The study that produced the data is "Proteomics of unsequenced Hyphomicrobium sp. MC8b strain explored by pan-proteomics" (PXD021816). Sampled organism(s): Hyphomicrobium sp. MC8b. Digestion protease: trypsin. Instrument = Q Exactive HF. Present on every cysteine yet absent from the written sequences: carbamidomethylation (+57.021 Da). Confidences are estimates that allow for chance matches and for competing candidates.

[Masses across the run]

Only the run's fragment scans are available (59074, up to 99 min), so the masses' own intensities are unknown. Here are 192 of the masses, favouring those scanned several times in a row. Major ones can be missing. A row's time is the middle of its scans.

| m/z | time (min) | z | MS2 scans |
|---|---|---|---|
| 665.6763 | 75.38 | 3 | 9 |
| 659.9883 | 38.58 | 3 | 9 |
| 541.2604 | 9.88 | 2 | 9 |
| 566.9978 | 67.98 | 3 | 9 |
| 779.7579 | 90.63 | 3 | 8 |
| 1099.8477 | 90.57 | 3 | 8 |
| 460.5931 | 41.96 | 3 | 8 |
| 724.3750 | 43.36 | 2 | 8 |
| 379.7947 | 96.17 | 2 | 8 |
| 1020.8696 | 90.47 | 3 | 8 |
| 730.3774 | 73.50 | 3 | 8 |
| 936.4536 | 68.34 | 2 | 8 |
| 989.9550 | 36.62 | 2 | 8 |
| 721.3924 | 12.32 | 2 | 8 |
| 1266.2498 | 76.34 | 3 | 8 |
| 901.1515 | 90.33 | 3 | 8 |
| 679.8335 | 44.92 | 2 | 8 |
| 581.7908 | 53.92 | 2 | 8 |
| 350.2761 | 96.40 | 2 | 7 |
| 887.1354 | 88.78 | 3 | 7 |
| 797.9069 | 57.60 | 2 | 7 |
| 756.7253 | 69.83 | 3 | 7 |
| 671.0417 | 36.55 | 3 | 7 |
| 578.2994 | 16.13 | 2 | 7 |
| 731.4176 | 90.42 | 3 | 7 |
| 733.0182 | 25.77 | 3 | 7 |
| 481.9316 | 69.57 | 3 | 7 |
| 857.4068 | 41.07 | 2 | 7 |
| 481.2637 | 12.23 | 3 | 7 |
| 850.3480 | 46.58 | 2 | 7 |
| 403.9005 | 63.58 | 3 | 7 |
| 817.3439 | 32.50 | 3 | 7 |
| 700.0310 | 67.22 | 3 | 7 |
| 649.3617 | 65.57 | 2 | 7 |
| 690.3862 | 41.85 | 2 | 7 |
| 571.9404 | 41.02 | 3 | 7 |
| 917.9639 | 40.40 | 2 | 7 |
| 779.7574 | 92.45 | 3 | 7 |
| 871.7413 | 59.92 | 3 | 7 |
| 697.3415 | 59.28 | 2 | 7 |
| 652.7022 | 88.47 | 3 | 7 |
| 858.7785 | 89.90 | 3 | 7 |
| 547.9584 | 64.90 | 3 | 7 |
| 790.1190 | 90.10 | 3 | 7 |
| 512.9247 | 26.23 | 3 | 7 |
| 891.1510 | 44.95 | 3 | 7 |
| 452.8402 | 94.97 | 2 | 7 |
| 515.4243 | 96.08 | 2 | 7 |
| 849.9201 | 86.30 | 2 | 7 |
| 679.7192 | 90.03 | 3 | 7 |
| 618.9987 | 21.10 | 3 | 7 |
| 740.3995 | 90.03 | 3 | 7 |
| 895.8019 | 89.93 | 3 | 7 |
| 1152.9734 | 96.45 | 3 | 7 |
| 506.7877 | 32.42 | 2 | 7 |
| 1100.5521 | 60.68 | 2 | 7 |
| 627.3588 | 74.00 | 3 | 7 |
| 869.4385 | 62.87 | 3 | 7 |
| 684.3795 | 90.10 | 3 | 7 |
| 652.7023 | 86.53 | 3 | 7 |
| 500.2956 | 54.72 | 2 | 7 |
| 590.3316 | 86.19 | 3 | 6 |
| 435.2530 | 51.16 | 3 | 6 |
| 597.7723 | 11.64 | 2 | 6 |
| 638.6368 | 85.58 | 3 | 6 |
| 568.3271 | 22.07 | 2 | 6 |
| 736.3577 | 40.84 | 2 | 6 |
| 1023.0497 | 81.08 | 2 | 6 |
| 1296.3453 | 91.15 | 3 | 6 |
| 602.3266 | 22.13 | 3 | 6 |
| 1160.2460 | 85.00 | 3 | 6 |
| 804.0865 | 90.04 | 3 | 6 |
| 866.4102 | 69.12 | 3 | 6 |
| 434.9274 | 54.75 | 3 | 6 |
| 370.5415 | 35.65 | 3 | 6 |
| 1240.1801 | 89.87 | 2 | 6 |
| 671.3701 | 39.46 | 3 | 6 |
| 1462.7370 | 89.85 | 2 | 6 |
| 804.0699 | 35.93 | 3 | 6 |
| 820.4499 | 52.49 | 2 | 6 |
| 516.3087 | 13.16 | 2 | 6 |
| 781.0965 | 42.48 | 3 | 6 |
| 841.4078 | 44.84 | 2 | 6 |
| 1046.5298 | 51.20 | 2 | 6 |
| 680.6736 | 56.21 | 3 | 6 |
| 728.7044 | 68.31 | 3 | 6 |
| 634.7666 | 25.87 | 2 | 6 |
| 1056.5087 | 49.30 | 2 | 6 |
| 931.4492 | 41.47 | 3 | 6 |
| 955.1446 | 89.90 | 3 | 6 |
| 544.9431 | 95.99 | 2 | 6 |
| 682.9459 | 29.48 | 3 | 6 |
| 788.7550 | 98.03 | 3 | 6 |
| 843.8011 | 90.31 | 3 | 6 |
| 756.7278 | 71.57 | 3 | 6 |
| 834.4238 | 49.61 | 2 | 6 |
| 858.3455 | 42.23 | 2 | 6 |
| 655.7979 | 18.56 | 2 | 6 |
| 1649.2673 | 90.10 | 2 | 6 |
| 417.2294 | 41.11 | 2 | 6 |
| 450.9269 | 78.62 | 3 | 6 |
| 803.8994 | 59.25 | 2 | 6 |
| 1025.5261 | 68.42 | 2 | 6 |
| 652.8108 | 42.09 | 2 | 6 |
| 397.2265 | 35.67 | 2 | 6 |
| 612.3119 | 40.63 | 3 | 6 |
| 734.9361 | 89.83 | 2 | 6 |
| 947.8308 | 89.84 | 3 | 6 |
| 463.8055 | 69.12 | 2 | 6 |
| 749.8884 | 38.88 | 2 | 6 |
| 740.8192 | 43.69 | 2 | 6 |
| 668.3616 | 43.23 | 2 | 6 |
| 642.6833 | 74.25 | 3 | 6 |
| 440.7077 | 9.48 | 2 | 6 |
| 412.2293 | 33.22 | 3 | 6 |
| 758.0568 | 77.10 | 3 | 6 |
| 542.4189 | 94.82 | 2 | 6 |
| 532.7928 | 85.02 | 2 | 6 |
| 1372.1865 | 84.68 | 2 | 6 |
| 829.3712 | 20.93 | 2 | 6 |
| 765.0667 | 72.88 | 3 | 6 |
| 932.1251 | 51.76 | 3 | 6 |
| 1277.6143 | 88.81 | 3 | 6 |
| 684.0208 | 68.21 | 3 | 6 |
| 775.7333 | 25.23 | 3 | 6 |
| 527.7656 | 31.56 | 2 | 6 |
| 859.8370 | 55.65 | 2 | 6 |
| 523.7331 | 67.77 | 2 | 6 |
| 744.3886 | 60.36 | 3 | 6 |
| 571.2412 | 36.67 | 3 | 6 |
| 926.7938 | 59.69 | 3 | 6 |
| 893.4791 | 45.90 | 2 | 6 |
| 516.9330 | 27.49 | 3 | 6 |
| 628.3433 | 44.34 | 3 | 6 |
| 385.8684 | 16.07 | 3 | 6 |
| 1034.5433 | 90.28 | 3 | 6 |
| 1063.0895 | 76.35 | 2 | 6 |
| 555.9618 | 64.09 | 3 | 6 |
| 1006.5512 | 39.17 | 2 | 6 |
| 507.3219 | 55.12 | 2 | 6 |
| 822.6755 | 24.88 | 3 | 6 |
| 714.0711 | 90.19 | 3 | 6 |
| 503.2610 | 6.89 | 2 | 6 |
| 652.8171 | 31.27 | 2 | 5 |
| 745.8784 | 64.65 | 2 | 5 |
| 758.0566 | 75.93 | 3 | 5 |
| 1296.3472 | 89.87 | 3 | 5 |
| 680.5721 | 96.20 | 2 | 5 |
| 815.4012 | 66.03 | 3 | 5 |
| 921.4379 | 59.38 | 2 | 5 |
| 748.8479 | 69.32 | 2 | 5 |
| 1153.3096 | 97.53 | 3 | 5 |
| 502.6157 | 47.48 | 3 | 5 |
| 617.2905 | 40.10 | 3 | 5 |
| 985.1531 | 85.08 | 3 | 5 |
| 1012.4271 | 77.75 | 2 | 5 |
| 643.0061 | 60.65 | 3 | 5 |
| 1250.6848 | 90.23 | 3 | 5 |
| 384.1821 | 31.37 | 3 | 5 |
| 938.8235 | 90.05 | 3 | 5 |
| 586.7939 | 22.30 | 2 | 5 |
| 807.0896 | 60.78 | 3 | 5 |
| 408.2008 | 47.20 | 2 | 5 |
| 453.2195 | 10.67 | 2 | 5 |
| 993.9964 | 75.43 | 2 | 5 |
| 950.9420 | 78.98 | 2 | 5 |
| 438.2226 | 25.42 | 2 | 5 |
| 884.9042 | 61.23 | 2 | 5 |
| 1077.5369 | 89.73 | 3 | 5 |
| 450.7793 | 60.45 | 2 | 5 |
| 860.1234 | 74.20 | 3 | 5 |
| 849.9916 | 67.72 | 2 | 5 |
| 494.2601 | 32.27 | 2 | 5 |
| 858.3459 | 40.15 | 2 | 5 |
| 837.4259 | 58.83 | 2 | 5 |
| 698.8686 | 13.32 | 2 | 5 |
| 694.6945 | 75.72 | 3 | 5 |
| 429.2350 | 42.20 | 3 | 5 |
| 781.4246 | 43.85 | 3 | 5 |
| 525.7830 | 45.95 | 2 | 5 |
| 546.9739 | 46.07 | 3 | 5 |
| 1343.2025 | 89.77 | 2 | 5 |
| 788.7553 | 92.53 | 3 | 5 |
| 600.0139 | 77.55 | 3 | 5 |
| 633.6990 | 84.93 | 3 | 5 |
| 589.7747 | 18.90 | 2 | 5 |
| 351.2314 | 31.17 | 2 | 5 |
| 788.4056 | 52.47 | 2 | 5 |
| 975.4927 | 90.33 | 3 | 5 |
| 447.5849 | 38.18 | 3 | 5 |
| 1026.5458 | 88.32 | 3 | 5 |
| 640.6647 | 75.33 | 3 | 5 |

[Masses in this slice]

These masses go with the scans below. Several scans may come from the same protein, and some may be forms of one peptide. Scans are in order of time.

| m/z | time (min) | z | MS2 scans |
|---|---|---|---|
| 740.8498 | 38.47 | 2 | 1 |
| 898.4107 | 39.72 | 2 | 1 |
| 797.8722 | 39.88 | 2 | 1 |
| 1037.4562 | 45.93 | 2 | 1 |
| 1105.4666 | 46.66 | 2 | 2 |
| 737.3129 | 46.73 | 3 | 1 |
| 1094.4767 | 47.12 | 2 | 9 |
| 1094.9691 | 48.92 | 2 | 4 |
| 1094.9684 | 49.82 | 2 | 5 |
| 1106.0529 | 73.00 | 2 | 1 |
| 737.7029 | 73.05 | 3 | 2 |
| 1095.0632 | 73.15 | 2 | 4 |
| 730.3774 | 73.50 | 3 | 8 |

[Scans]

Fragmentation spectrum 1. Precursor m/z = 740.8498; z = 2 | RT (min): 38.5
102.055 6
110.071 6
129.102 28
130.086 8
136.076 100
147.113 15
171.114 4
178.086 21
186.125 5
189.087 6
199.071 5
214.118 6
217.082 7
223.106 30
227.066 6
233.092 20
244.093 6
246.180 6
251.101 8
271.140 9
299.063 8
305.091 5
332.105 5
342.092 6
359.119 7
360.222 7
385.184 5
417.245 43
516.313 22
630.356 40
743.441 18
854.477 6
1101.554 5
Proposed sequence: YSEDDQINVGNVK
Conf.: almost certain, 99%
Interpreted peaks:
102.055: imm. E
129.102: y1-H2O
130.086: y1-NH3
136.076: imm. Y
147.113: y1
186.125: NV-CO internal
189.087: SE-CO internal
199.071: SE-H2O internal
214.118: NV internal
217.082: SE internal
223.106: a2
233.092: b2-H2O
244.093: DQ internal
246.180: y2
251.101: b2
271.140: NVG internal
359.119: DDQ internal
360.222: y3
385.184: NVGN internal
417.245: y4
516.313: y5
630.356: y6
743.441: y7
854.477: y8-NH3
1101.554: y10

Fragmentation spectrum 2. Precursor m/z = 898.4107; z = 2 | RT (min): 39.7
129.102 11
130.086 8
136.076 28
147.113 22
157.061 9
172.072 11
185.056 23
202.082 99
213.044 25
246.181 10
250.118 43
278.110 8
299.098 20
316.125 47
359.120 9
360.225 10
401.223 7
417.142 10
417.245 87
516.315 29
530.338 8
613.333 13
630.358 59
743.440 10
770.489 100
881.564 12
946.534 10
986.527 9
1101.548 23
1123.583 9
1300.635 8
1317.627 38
Against scan 1, this peptide measures about 315.12 Da heavier. Shared peaks include scan 1's y1, y2, y3, y4, y5, y6, y7 and y10.
Proposed sequence: SNNYSEDDQINVGNVK
Conf.: almost certain, 99%
Interpreted peaks:
129.102: y1-H2O
130.086: y1-NH3
136.076: imm. Y
147.113: y1
172.072: GN internal
185.056: b2-NH3
202.082: b2
246.181: y2
299.098: b3-NH3
316.125: b3
359.120: DDQ internal
360.225: y3
417.245: y4
516.315: y5
613.333: y6-NH3
630.358: y6
743.440: y7
986.527: y9
1101.548: y10
1317.627: y12

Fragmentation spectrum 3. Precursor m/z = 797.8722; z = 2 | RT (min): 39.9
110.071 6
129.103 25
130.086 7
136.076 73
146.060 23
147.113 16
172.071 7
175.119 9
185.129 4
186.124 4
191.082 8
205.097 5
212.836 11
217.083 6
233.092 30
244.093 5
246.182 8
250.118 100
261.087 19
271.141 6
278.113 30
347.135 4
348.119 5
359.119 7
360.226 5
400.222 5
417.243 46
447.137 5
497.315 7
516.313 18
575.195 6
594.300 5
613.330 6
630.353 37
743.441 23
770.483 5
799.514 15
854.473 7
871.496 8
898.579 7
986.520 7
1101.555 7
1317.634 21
Against scan 1, the neutral mass is about 114.04 Da heavier. Shared peaks include that scan's y1, y2, y3, y4, y5, y6, y7 and y10.
Proposed sequence: NYSEDDQINVGNVK
Conf.: almost certain, 99%
Interpreted peaks:
129.103: y1-H2O
130.086: y1-NH3
136.076: imm. Y
147.113: y1
172.071: GN internal
217.083: SE internal
244.093: DQ internal
246.182: y2
250.118: a2
261.087: b2-NH3
271.141: NVG internal
278.113: b2
347.135: b3-H2O
348.119: b3-NH3
359.119: DDQ internal
360.226: y3
400.222: y4-NH3
417.243: y4
447.137: SEDD internal
516.313: y5
613.330: y6-NH3
630.353: y6
743.441: y7
854.473: y8-NH3
871.496: y8
986.520: y9
1101.555: y10
1317.634: y12

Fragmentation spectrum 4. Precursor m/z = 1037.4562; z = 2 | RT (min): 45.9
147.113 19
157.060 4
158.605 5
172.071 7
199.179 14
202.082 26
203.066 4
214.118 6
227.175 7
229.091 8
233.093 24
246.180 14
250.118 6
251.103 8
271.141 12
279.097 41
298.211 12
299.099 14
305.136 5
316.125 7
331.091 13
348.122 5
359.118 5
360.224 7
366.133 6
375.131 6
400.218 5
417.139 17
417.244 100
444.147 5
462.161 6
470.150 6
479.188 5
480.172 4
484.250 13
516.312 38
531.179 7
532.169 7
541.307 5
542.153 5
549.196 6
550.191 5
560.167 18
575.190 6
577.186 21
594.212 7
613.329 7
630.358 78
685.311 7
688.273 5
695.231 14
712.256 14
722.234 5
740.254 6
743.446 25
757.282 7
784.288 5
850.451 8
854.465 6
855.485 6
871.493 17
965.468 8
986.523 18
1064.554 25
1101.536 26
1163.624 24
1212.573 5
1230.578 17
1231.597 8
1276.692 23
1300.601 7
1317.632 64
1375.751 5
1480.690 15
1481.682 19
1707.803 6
Relative to scan 2, this peptide measures about 278.09 Da heavier. Shared peaks include that scan's y3, y4, y5, y6, y7, y9, y10 and y12. Shifted by that mass: that scan's b2 to 480.172 (b4 here), b3 to 594.212 (b5 here).
Proposed sequence: YDSNNYSEDDQINVGNVK
Conf.: almost certain, 99%
Interpreted peaks:
147.113: y1
172.071: GN internal
202.082: SN internal
203.066: DS internal
214.118: NV internal
229.091: NN internal
246.180: y2
251.103: a2
271.141: NVG internal
279.097: b2
316.125: SNN internal
348.122: b3-H2O
359.118: DDQ internal
360.224: y3
366.133: b3
400.218: y4-NH3
417.244: y4
462.161: b4-H2O
479.188: SNNY internal
480.172: b4
516.312: y5
577.186: b5-NH3
594.212: b5
613.329: y6-NH3
630.358: y6
740.254: b6-NH3
743.446: y7
757.282: b6
854.465: y8-NH3
871.493: y8
986.523: y9
1101.536: y10
1212.573: y11-H2O
1230.578: y11
1300.601: y12-NH3
1317.632: y12
1480.690: y13
1481.682: y13 isotope

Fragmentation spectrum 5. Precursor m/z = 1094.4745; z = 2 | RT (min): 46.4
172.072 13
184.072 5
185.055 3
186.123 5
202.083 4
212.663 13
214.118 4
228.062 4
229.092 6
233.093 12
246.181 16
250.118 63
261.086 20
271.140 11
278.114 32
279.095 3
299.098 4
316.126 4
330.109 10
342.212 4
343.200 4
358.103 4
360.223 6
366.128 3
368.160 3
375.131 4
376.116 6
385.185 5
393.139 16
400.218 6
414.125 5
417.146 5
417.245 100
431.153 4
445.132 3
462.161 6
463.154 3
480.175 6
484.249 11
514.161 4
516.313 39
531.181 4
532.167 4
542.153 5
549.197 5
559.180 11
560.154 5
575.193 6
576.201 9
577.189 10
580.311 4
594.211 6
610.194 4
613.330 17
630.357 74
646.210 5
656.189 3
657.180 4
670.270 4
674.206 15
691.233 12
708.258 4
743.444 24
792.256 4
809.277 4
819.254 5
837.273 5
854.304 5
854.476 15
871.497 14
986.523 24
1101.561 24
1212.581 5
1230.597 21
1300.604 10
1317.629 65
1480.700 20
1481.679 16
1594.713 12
Compared with scan 4, the neutral mass is about 114.04 Da heavier. The peaks in common include scan 4's y5, y6, y7, y8, y9, y11, y12 and y13. Shifted by that mass: that scan's b2 to 393.139 (b3 here), b3 to 480.175 (b4 here), b4 to 594.211 (b5 here), b5 to 708.258 (b6 here).
Proposed sequence: NYDSNNYSEDDQINVGNVK
Conf.: almost certain, 99%
Interpreted peaks:
172.072: GN internal
184.072: SN-H2O internal
186.123: NV-CO internal
202.083: SN internal
214.118: NV internal
229.092: NN internal
246.181: y2
250.118: a2
261.086: b2-NH3
271.140: NVG internal
278.114: b2
279.095: YD internal
316.126: SNN internal
342.212: y3-H2O
343.200: y3-NH3
360.223: y3
366.128: YDS internal
375.131: b3-H2O
376.116: b3-NH3
385.185: NVGN internal
393.139: b3
400.218: y4-NH3
417.245: y4
431.153: DSNN internal
462.161: b4-H2O
480.175: b4
516.313: y5
576.201: b5-H2O
577.189: b5-NH3
594.211: b5
613.330: y6-NH3
630.357: y6
691.233: b6-NH3
708.258: b6
743.444: y7
854.304: b7-NH3
854.476: y8-NH3
871.497: y8
986.523: y9
1101.561: y10
1212.581: y11-H2O
1230.597: y11
1300.604: y12-NH3
1317.629: y12
1480.700: y13

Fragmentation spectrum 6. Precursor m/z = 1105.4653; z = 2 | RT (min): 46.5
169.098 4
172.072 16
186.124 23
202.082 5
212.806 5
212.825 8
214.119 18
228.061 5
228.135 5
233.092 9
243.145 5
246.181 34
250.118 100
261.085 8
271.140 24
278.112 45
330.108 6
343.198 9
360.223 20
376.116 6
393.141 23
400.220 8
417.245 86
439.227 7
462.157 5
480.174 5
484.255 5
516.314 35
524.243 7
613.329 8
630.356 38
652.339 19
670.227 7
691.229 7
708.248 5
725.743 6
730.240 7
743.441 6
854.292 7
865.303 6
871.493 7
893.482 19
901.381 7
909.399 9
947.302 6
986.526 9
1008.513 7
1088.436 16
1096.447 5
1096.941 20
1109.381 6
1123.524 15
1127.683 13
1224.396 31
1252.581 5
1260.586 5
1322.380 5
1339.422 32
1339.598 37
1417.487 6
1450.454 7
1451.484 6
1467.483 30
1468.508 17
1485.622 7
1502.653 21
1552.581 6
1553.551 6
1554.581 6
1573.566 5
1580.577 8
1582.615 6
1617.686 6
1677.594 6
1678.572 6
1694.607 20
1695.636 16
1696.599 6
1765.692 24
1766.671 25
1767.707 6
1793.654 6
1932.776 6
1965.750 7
Against scan 5, the neutral mass is about 21.98 Da heavier. Recurring here: that scan's y2, y3, y4, y5, y6, y7, y8 and y9. Shifted by that mass: scan 5's y10 to 1123.524, y11 to 1252.581, y12 to 1339.598, y13 to 1502.653.
Proposed sequence: NYDSNNYSEDDQINVGNVK + a sodium ion in place of a proton (+21.982 Da) (site open)
Conf.: highly likely, 90%
Interpreted peaks:
172.072: GN internal
186.124: NV-CO internal
202.082: SN internal
214.119: NV internal
228.135: IN internal
246.181: y2
250.118: a2
261.085: b2-NH3
271.140: NVG internal
278.112: b2
343.198: y3-NH3
360.223: y3
376.116: b3-NH3
393.141: b3
400.220: y4-NH3
417.245: y4
462.157: b4-H2O
480.174: b4
516.314: y5
613.329: y6-NH3
630.356: y6
691.229: b6-NH3
708.248: b6
743.441: y7
854.292: b7-NH3
871.493: y8
909.399: y16++
986.526: y9
1096.447: parent-H2O++
1096.941: parent-NH3++
1123.524: y10
1224.396: b10
1252.581: y11
1322.380: b11-NH3
1339.422: b11
1339.598: y12
1450.454: b12-NH3
1467.483: b12
1485.622: y13-NH3
1502.653: y13
1552.581: a13
1580.577: b13
1677.594: b14-NH3
1694.607: b14
1765.692: a15
1793.654: b15

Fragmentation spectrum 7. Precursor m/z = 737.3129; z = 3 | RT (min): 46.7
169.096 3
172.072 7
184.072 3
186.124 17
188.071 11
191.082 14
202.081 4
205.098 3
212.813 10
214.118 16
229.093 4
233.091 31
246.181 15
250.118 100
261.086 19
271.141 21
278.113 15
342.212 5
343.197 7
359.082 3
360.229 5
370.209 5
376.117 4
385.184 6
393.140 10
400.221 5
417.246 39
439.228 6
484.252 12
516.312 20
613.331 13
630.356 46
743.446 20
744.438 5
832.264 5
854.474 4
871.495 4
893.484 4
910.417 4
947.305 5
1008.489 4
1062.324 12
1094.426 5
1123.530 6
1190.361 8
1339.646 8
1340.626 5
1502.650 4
Same neutral mass as scan 6, at another charge and at about the same time. A modification may sit on another residue here, which would move the fragments between the two sites. The peaks in common include that scan's y3, y4, y5, y6, y7, y8, y10 and y13.
Proposed sequence: NYDSNNYSEDDQINVGNVK with a sodium ion in place of a proton (+21.982 Da); the site is not settled
Conf.: highly likely, 90%
Interpreted peaks:
172.072: GN internal
184.072: SN-H2O internal
186.124: NV-CO internal
202.081: SN internal
214.118: NV internal
229.093: NN internal
246.181: y2
250.118: a2
261.086: b2-NH3
271.141: NVG internal
278.113: b2
342.212: y3-H2O
343.197: y3-NH3
360.229: y3
370.209: VGNV internal
376.117: b3-NH3
385.184: NVGN internal
393.140: b3
400.221: y4-NH3
417.246: y4
516.312: y5
613.331: y6-NH3
630.356: y6
743.446: y7
854.474: y8-NH3
871.495: y8
1008.489: y9
1123.530: y10
1502.650: y13

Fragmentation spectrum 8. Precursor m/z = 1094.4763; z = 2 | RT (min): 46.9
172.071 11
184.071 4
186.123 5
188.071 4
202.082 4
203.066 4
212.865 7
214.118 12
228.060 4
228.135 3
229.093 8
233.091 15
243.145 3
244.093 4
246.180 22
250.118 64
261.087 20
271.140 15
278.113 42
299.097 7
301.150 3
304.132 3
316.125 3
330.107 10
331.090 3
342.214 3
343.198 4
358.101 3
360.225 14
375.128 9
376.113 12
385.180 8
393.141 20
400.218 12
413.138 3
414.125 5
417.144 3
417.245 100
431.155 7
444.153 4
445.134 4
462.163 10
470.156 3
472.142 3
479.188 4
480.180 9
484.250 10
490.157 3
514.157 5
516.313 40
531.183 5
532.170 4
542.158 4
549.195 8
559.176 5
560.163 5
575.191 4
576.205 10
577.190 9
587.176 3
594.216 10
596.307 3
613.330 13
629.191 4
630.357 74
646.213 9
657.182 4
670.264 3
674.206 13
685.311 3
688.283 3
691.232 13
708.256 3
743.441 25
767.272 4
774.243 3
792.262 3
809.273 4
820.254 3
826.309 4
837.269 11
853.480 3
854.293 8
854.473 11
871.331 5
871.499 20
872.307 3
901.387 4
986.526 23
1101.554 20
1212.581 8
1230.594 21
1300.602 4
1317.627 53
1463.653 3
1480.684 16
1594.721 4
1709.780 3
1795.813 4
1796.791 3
Same precursor as scan 5. Shared peaks include scan 5's y6, y7, y8, y9, y10, y11, y12 and y13.
Proposed sequence: NYDSNNYSEDDQINVGNVK
Conf.: almost certain, 99%
Interpreted peaks:
172.071: GN internal
184.071: SN-H2O internal
186.123: NV-CO internal
202.082: SN internal
203.066: DS internal
214.118: NV internal
228.135: IN internal
229.093: NN internal
244.093: DQ internal
246.180: y2
250.118: a2
261.087: b2-NH3
271.140: NVG internal
278.113: b2
316.125: SNN internal
342.214: y3-H2O
343.198: y3-NH3
360.225: y3
375.128: b3-H2O
376.113: b3-NH3
385.180: NVGN internal
393.141: b3
400.218: y4-NH3
417.245: y4
462.163: b4-H2O
479.188: SNNY internal
516.313: y5
576.205: b5-H2O
577.190: b5-NH3
594.216: b5
613.330: y6-NH3
630.357: y6
691.232: b6-NH3
708.256: b6
743.441: y7
854.293: b7-NH3
854.473: y8-NH3
871.499: y8
986.526: y9
1101.554: y10
1212.581: y11-H2O
1230.594: y11
1300.602: y12-NH3
1317.627: y12
1463.653: y13-NH3
1480.684: y13
1594.721: y14
1795.813: y16

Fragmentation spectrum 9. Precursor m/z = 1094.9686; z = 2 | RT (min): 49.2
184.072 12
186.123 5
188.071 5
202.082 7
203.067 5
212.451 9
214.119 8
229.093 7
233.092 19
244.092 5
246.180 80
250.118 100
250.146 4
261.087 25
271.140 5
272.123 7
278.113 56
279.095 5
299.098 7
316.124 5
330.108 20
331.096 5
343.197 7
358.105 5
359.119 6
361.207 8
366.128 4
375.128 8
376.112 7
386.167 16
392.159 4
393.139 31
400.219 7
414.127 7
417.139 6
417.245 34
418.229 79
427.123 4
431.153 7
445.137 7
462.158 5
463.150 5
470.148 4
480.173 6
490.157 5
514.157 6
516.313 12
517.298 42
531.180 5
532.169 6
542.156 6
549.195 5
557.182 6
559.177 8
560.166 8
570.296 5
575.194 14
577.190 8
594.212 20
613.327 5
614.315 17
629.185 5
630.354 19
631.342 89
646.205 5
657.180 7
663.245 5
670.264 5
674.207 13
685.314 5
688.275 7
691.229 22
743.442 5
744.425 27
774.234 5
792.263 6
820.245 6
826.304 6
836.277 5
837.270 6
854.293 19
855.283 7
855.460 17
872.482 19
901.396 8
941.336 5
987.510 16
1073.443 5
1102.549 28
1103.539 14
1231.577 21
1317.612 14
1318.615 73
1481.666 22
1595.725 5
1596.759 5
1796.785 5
Relative to scan 8, this peptide measures about 0.98 Da heavier. Shared peaks include that scan's b2, b3, b5 and y2. Shifted by that mass: scan 8's y3 to 361.207, y4 to 418.229, y5 to 517.298, y6 to 631.342, y7 to 744.425.
Proposed sequence: NYDSNNYSEDDQINVGN(deam)VK
Conf.: almost certain, 98%
Interpreted peaks:
184.072: SN-H2O internal
186.123: NV-CO internal
202.082: SN internal
203.067: DS internal
214.119: NV internal
229.093: NN internal
244.092: DQ internal
246.180: y2
250.118: a2
261.087: b2-NH3
271.140: NVG internal
272.123: VGN(deam) internal
278.113: b2
279.095: YD internal
316.124: SNN internal
343.197: y3-H2O
359.119: DDQ internal
361.207: y3
366.128: YDS internal
375.128: b3-H2O
376.112: b3-NH3
386.167: NVGN(deam) internal
392.159: NNY internal
393.139: b3
400.219: y4-H2O
418.229: y4
431.153: DSNN internal
462.158: b4-H2O
463.150: b4-NH3
480.173: b4
517.298: y5
577.190: b5-NH3
594.212: b5
614.315: y6-NH3
631.342: y6
691.229: b6-NH3
744.425: y7
854.293: b7-NH3
855.460: y8-NH3
872.482: y8
941.336: b8-NH3
987.510: y9
1102.549: y10
1231.577: y11
1318.615: y12
1481.666: y13
1595.725: y14
1796.785: y16

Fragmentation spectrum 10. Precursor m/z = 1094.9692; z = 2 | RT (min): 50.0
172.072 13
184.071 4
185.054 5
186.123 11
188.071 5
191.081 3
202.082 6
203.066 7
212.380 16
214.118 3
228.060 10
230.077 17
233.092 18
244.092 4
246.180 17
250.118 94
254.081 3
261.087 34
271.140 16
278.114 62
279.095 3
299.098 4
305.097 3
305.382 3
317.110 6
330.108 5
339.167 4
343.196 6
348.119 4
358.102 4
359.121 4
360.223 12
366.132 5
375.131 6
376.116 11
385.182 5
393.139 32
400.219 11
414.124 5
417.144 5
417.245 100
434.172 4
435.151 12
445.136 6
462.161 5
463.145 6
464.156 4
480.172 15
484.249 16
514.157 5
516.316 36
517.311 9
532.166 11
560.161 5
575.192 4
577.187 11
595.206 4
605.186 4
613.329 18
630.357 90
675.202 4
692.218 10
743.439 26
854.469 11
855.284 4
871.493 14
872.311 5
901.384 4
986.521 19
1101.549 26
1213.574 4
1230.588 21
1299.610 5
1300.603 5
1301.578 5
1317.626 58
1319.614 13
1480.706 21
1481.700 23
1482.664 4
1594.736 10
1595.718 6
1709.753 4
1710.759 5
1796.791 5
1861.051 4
Same precursor as scan 9. A modification may sit on another residue here, which would move the fragments between the two sites. Shared peaks include that scan's b2, b3, b4, y2 and y16.
Proposed sequence: NYDSN(deam)NYSEDDQINVGNVK
Conf.: highly likely, 90%
Other candidates: NYDSNN(deam)YSEDDQINVGNVK, less likely, 10%
The peaks do not settle the modification site.
Interpreted peaks for the first candidate:
172.072: GN internal
185.054: DS-H2O internal
186.123: NV-CO internal
202.082: N(deam)N-CO internal
203.066: DS internal
214.118: NV internal
230.077: N(deam)N internal
244.092: DQ internal
246.180: y2
250.118: a2
261.087: b2-NH3
271.140: NVG internal
278.114: b2
279.095: YD internal
299.098: SN(deam)N-H2O internal
317.110: SN(deam)N internal
343.196: y3-NH3
348.119: YDS-H2O internal
359.121: DDQ internal
360.223: y3
366.132: YDS internal
375.131: b3-H2O
376.116: b3-NH3
385.182: NVGN internal
393.139: b3
400.219: y4-NH3
417.245: y4
462.161: b4-H2O
463.145: b4-NH3
480.172: b4
516.316: y5
577.187: b5-H2O
595.206: b5
613.329: y6-NH3
630.357: y6
692.218: b6-NH3
743.439: y7
854.469: y8-NH3
855.284: b7-NH3
871.493: y8
872.311: b7
986.521: y9
1101.549: y10
1213.574: y11-NH3
1230.588: y11
1299.610: y12-H2O
1300.603: y12-NH3
1317.626: y12
1480.706: y13
1481.700: y13 isotope
1594.736: y14
1709.753: y15
1710.759: y15 isotope
1796.791: y16

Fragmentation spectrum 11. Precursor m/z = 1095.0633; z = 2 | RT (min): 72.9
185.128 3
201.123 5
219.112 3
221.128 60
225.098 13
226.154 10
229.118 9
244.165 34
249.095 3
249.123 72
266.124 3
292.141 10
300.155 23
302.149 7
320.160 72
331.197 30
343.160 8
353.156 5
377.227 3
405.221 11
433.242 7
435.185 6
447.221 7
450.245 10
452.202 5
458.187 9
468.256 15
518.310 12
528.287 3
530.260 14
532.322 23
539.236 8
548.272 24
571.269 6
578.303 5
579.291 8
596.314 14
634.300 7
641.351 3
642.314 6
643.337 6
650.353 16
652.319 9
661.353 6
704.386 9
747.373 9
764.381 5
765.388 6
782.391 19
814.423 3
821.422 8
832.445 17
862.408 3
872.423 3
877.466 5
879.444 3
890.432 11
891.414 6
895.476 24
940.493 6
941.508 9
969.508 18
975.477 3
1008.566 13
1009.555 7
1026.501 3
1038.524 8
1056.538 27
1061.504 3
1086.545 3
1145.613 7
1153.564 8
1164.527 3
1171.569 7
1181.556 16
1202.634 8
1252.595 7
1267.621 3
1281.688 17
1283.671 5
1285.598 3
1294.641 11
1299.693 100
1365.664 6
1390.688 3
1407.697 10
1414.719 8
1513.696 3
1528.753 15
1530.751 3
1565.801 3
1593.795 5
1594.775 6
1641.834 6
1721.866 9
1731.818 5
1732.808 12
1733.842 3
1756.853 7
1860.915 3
Proposed sequence: TFALDLNDPGHILWQHSPK
Conf.: almost certain, 99%
Interpreted peaks:
185.128: AL internal
201.123: LD-CO internal
219.112: FA internal
221.128: a2
225.098: HS internal
226.154: y2-H2O
229.118: LD internal
244.165: y2
249.123: b2
266.124: QH internal
292.141: PGH internal
300.155: ALD internal
302.149: b3-H2O
320.160: b3
331.197: y3
343.160: DLN internal
353.156: QHS internal
405.221: PGHI internal
433.242: b4
447.221: FALD internal
450.245: y4-H2O
452.202: WQH internal
458.187: DLND internal
468.256: y4
518.310: PGHIL internal
530.260: b5-H2O
539.236: WQHS internal
548.272: b5
578.303: y5-H2O
579.291: y5-NH3
596.314: y5
641.351: y11-H2O++
643.337: b6-H2O
650.353: y11++
661.353: b6
704.386: PGHILW internal
764.381: y6-H2O
782.391: y6
821.422: y14++
872.423: b8-H2O
877.466: y7-H2O
890.432: b8
895.476: y7
1008.566: y8
1026.501: b10-H2O
1086.545: parent-NH3++
1145.613: y9
1153.564: a11
1164.527: b11-NH3
1181.556: b11
1202.634: y10
1281.688: y11-H2O
1294.641: b12
1299.693: y11
1390.688: b13-NH3
1414.719: y12
1528.753: y13
1565.801: a14
1593.795: b14
1641.834: y14
1721.866: b15
1756.853: y15

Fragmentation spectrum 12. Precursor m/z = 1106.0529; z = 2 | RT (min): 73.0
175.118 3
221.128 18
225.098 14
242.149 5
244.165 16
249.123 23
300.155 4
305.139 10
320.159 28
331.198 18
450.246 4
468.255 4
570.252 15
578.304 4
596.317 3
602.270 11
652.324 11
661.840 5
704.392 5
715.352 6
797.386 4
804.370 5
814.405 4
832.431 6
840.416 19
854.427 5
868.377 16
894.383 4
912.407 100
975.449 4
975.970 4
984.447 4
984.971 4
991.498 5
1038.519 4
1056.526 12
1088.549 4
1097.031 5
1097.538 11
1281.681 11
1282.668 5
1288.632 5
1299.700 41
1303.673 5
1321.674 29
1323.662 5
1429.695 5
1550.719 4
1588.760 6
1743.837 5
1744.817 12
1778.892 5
Relative to scan 11, this peptide measures about 21.98 Da heavier. Recurring here: scan 11's b2, b3, y2, y3, y4, y5 and y11. Moved by the same mass: that scan's b5 to 570.252, b8 to 912.407, b15 to 1743.837.
Proposed sequence: TFALDLNDPGHILWQHSPK and a sodium ion in place of a proton (+21.982 Da), position not fixed by the fragments
Conf.: highly likely, 90%
Interpreted peaks:
221.128: a2
225.098: HS internal
244.165: y2
249.123: b2
320.159: b3
331.198: y3
450.246: y4-H2O
468.255: y4
570.252: b5
578.304: y5-H2O
596.317: y5
602.270: b11++
715.352: b13++
797.386: b7
894.383: b8-H2O
912.407: b8
975.449: b17-H2O++
975.970: b17-NH3++
1097.031: parent-H2O++
1097.538: parent-NH3++
1281.681: y11-H2O
1282.668: y11-NH3
1299.700: y11
1429.695: b13
1743.837: b15
1778.892: y15

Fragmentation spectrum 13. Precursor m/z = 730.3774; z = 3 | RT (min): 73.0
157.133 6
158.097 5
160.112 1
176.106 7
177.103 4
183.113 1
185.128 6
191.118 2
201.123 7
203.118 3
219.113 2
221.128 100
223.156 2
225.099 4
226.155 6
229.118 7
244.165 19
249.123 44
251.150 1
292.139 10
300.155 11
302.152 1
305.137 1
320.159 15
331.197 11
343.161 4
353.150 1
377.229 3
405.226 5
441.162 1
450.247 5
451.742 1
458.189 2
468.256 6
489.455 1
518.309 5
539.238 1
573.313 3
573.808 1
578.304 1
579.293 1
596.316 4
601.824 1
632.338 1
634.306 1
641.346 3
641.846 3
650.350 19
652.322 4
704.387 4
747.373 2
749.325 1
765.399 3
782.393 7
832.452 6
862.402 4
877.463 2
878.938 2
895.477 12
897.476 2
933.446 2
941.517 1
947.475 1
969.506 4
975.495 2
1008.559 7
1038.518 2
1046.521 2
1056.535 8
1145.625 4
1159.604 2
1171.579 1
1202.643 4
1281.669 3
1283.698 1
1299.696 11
Same neutral mass as scan 11, in a different charge state and at about the same time. Recurring here: scan 11's y5, y6, y7, y8, y9, y10, y11 and y11++.
Proposed sequence: TFALDLNDPGHILWQHSPK
Conf.: almost certain, 99%
Interpreted peaks:
157.133: AL-CO internal
185.128: AL internal
191.118: FA-CO internal
201.123: LD-CO internal
219.113: FA internal
221.128: a2
223.156: HI-CO internal
225.099: HS internal
226.155: y2-H2O
229.118: LD internal
244.165: y2
249.123: b2
251.150: HI internal
292.139: PGH internal
300.155: ALD internal
302.152: b3-H2O
320.159: b3
331.197: y3
343.161: DLN internal
405.226: PGHI internal
450.247: y4-H2O
458.189: DLND internal
468.256: y4
518.309: PGHIL internal
539.238: WQHS internal
573.313: y9++
578.304: y5-H2O
579.293: y5-NH3
596.316: y5
601.824: y10++
641.346: y11-H2O++
641.846: y11-H2O++ isotope
650.350: y11++
704.387: PGHILW internal
782.393: y6
877.463: y7-H2O
878.938: y15++
895.477: y7
1008.559: y8
1145.625: y9
1202.643: y10
1299.696: y11

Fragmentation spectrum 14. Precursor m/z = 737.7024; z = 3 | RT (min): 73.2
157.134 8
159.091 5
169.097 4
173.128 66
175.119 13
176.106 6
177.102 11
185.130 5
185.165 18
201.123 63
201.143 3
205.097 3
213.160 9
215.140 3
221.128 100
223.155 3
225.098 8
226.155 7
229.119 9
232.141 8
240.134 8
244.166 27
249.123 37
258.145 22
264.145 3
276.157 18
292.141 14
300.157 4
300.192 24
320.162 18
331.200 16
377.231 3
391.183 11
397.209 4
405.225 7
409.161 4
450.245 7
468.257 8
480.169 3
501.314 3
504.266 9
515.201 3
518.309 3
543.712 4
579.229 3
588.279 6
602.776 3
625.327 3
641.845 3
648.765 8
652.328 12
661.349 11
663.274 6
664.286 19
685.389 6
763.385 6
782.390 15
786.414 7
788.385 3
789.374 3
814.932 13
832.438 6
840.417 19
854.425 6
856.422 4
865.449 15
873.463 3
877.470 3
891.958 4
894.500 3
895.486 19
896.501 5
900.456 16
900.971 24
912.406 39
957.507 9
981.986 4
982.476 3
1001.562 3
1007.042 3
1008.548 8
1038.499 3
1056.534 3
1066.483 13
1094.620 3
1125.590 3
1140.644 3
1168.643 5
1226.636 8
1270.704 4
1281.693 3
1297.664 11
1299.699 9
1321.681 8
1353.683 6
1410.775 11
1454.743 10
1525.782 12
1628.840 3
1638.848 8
Same neutral mass as scan 12, at another charge and at about the same time. Recurring here: scan 12's b2, b3, b8, y2, y3, y4 and y11.
Proposed sequence: TFALDLNDPGHILWQHSPK plus a sodium ion in place of a proton (+21.982 Da), site not determined
Conf.: highly likely, 90%
Interpreted peaks:
159.091: imm. W
221.128: a2
226.155: y2-H2O
244.166: y2
249.123: b2
292.141: PGH internal
320.162: b3
331.200: y3
405.225: PGHI internal
450.245: y4-H2O
468.257: y4
480.169: D(na)LND internal
518.309: PGHIL internal
641.845: y11-NH3++
782.390: y6
877.470: y7-H2O
895.486: y7
912.406: b8
981.986: y17++
1008.548: y8
1066.483: b10
1281.693: y11-H2O
1299.699: y11

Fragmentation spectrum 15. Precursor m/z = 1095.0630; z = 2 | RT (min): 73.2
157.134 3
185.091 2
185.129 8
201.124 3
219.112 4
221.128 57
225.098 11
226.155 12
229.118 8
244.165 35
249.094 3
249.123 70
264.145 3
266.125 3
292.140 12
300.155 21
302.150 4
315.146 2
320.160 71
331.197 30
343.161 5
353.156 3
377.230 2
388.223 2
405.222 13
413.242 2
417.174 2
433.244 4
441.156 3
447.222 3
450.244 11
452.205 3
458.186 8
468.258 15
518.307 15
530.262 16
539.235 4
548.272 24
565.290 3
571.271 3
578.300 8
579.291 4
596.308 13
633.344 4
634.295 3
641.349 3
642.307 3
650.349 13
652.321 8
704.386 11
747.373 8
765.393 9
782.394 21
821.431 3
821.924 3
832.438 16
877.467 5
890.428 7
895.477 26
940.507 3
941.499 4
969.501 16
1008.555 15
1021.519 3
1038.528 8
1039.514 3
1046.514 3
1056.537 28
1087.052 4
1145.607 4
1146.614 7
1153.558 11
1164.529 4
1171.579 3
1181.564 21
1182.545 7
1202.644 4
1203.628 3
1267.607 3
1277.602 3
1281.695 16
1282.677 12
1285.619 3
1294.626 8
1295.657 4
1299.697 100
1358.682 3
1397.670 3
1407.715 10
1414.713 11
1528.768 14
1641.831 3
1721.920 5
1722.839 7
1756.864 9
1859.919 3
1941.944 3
The same precursor as scan 11 and at about the same time. Recurring here: that scan's y10, y11, y11++, y12, y13, y14, y14++ and y15.
Proposed sequence: TFALDLNDPGHILWQHSPK
Conf.: almost certain, 99%
Interpreted peaks:
157.134: AL-CO internal
185.091: SP internal
185.129: AL internal
201.124: LD-CO internal
219.112: FA internal
221.128: a2
225.098: HS internal
226.155: y2-H2O
229.118: LD internal
244.165: y2
249.123: b2
266.125: QH internal
292.140: PGH internal
300.155: ALD internal
302.150: b3-H2O
315.146: WQ internal
320.160: b3
331.197: y3
343.161: DLN internal
353.156: QHS internal
405.222: PGHI internal
413.242: ALDL internal
433.244: b4
447.222: FALD internal
450.244: y4-H2O
452.205: WQH internal
458.186: DLND internal
468.258: y4
518.307: PGHIL internal
530.262: b5-H2O
539.235: WQHS internal
548.272: b5
565.290: LWQH internal
578.300: y5-H2O
579.291: y5-NH3
596.308: y5
641.349: y11-H2O++
650.349: y11++
704.386: PGHILW internal
782.394: y6
821.431: y14++
877.467: y7-H2O
890.428: b8
895.477: y7
1008.555: y8
1145.607: y9
1153.558: a11
1164.529: b11-NH3
1181.564: b11
1202.644: y10
1277.602: b12-NH3
1281.695: y11-H2O
1282.677: y11-NH3
1294.626: b12
1299.697: y11
1397.670: y12-NH3
1407.715: b13
1414.713: y12
1528.768: y13
1641.831: y14
1756.864: y15

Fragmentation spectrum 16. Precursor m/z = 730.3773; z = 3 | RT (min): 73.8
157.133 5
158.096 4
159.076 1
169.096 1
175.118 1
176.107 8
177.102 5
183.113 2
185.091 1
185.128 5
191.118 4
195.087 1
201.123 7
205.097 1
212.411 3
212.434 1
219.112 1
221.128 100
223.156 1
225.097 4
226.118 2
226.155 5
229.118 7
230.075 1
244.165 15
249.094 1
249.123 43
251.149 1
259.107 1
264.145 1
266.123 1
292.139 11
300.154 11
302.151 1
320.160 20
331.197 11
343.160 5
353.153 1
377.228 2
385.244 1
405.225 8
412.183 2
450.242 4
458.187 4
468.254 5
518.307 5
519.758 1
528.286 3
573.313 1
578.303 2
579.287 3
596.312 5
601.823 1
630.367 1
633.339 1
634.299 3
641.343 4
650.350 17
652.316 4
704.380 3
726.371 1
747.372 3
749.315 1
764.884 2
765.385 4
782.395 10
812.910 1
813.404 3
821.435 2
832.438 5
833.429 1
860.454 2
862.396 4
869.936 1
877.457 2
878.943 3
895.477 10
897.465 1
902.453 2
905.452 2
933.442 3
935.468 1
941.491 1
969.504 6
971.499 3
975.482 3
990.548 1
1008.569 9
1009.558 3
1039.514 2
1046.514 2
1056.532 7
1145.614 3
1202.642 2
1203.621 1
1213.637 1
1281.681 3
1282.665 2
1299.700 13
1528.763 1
The same precursor as scan 13. Shared peaks include that scan's y8, y9, y9++, y10, y10++, y11, y11++ and y15++.
Proposed sequence: TFALDLNDPGHILWQHSPK
Conf.: almost certain, 99%
Interpreted peaks:
157.133: AL-CO internal
185.091: SP internal
185.128: AL internal
191.118: FA-CO internal
195.087: GH internal
201.123: LD-CO internal
219.112: FA internal
221.128: a2
223.156: HI-CO internal
225.097: HS internal
226.118: y4-NH3++
226.155: y2-H2O
229.118: LD internal
230.075: ND internal
244.165: y2
249.123: b2
251.149: HI internal
266.123: QH internal
292.139: PGH internal
300.154: ALD internal
302.151: b3-H2O
320.160: b3
331.197: y3
343.160: DLN internal
353.153: QHS internal
405.225: PGHI internal
450.242: y4-H2O
458.187: DLND internal
468.254: y4
518.307: PGHIL internal
573.313: y9++
578.303: y5-H2O
579.287: y5-NH3
596.312: y5
601.823: y10++
641.343: y11-H2O++
650.350: y11++
764.884: y13++
782.395: y6
812.910: y14-NH3++
821.435: y14++
869.936: y15-H2O++
877.457: y7-H2O
878.943: y15++
895.477: y7
990.548: y8-H2O
1008.569: y8
1145.614: y9
1202.642: y10
1281.681: y11-H2O
1282.665: y11-NH3
1299.700: y11
1528.763: y13

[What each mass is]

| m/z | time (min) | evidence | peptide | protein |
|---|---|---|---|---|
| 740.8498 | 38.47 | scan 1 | YSEDDQINVGNVK | Methanol dehydrogenase (Cytochrome) large subunit apoprotein (A0A1I7NHC5) |
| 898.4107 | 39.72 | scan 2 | SNNYSEDDQINVGNVK | Methanol dehydrogenase (Cytochrome) large subunit apoprotein (A0A1I7NHC5) |
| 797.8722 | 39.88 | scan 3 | NYSEDDQINVGNVK | Methanol dehydrogenase (Cytochrome) large subunit apoprotein (A0A1I7NHC5) |
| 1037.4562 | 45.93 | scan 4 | YDSNNYSEDDQINVGNVK | Methanol dehydrogenase (Cytochrome) large subunit apoprotein (A0A1I7NHC5) |
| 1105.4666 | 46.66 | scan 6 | NYDSNNYSEDDQINVGNVK and a sodium ion in place of a proton (+21.982 Da), position not fixed by the fragments | Methanol dehydrogenase (Cytochrome) large subunit apoprotein (A0A1I7NHC5) |
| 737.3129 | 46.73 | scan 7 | NYDSNNYSEDDQINVGNVK + a sodium ion in place of a proton (+21.982 Da) (site open) | Methanol dehydrogenase (Cytochrome) large subunit apoprotein (A0A1I7NHC5) |
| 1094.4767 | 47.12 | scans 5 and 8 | NYDSNNYSEDDQINVGNVK | Methanol dehydrogenase (Cytochrome) large subunit apoprotein (A0A1I7NHC5) |
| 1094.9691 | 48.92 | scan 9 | NYDSNNYSEDDQINVGN(deam)VK | Methanol dehydrogenase (Cytochrome) large subunit apoprotein (A0A1I7NHC5) |
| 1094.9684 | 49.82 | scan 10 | NYDSN(deam)NYSEDDQINVGNVK (site uncertain) | Methanol dehydrogenase (Cytochrome) large subunit apoprotein (A0A1I7NHC5) |
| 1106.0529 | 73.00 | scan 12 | TFALDLNDPGHILWQHSPK, carrying a sodium ion in place of a proton (+21.982 Da) at an undetermined site | Methanol dehydrogenase (Cytochrome) large subunit apoprotein (A0A1I7NHC5) |
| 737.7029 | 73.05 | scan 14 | TFALDLNDPGHILWQHSPK plus a sodium ion in place of a proton (+21.982 Da), site not determined | Methanol dehydrogenase (Cytochrome) large subunit apoprotein (A0A1I7NHC5) |
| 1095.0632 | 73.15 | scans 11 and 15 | TFALDLNDPGHILWQHSPK | Methanol dehydrogenase (Cytochrome) large subunit apoprotein (A0A1I7NHC5) |
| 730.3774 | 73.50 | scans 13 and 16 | TFALDLNDPGHILWQHSPK | Methanol dehydrogenase (Cytochrome) large subunit apoprotein (A0A1I7NHC5) |

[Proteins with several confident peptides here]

- Scans 1, 2, 3, 4, 5, 6, 7, 8, 9, 10, 11, 12, 13, 14, 15 and 16: 6 peptides of Methanol dehydrogenase (Cytochrome) large subunit apoprotein (SAMN04488557_2193, A0A1I7NHC5, Hyphomicrobium facile). These scans cover residues 52-70 and 107-125 of its 629 residues.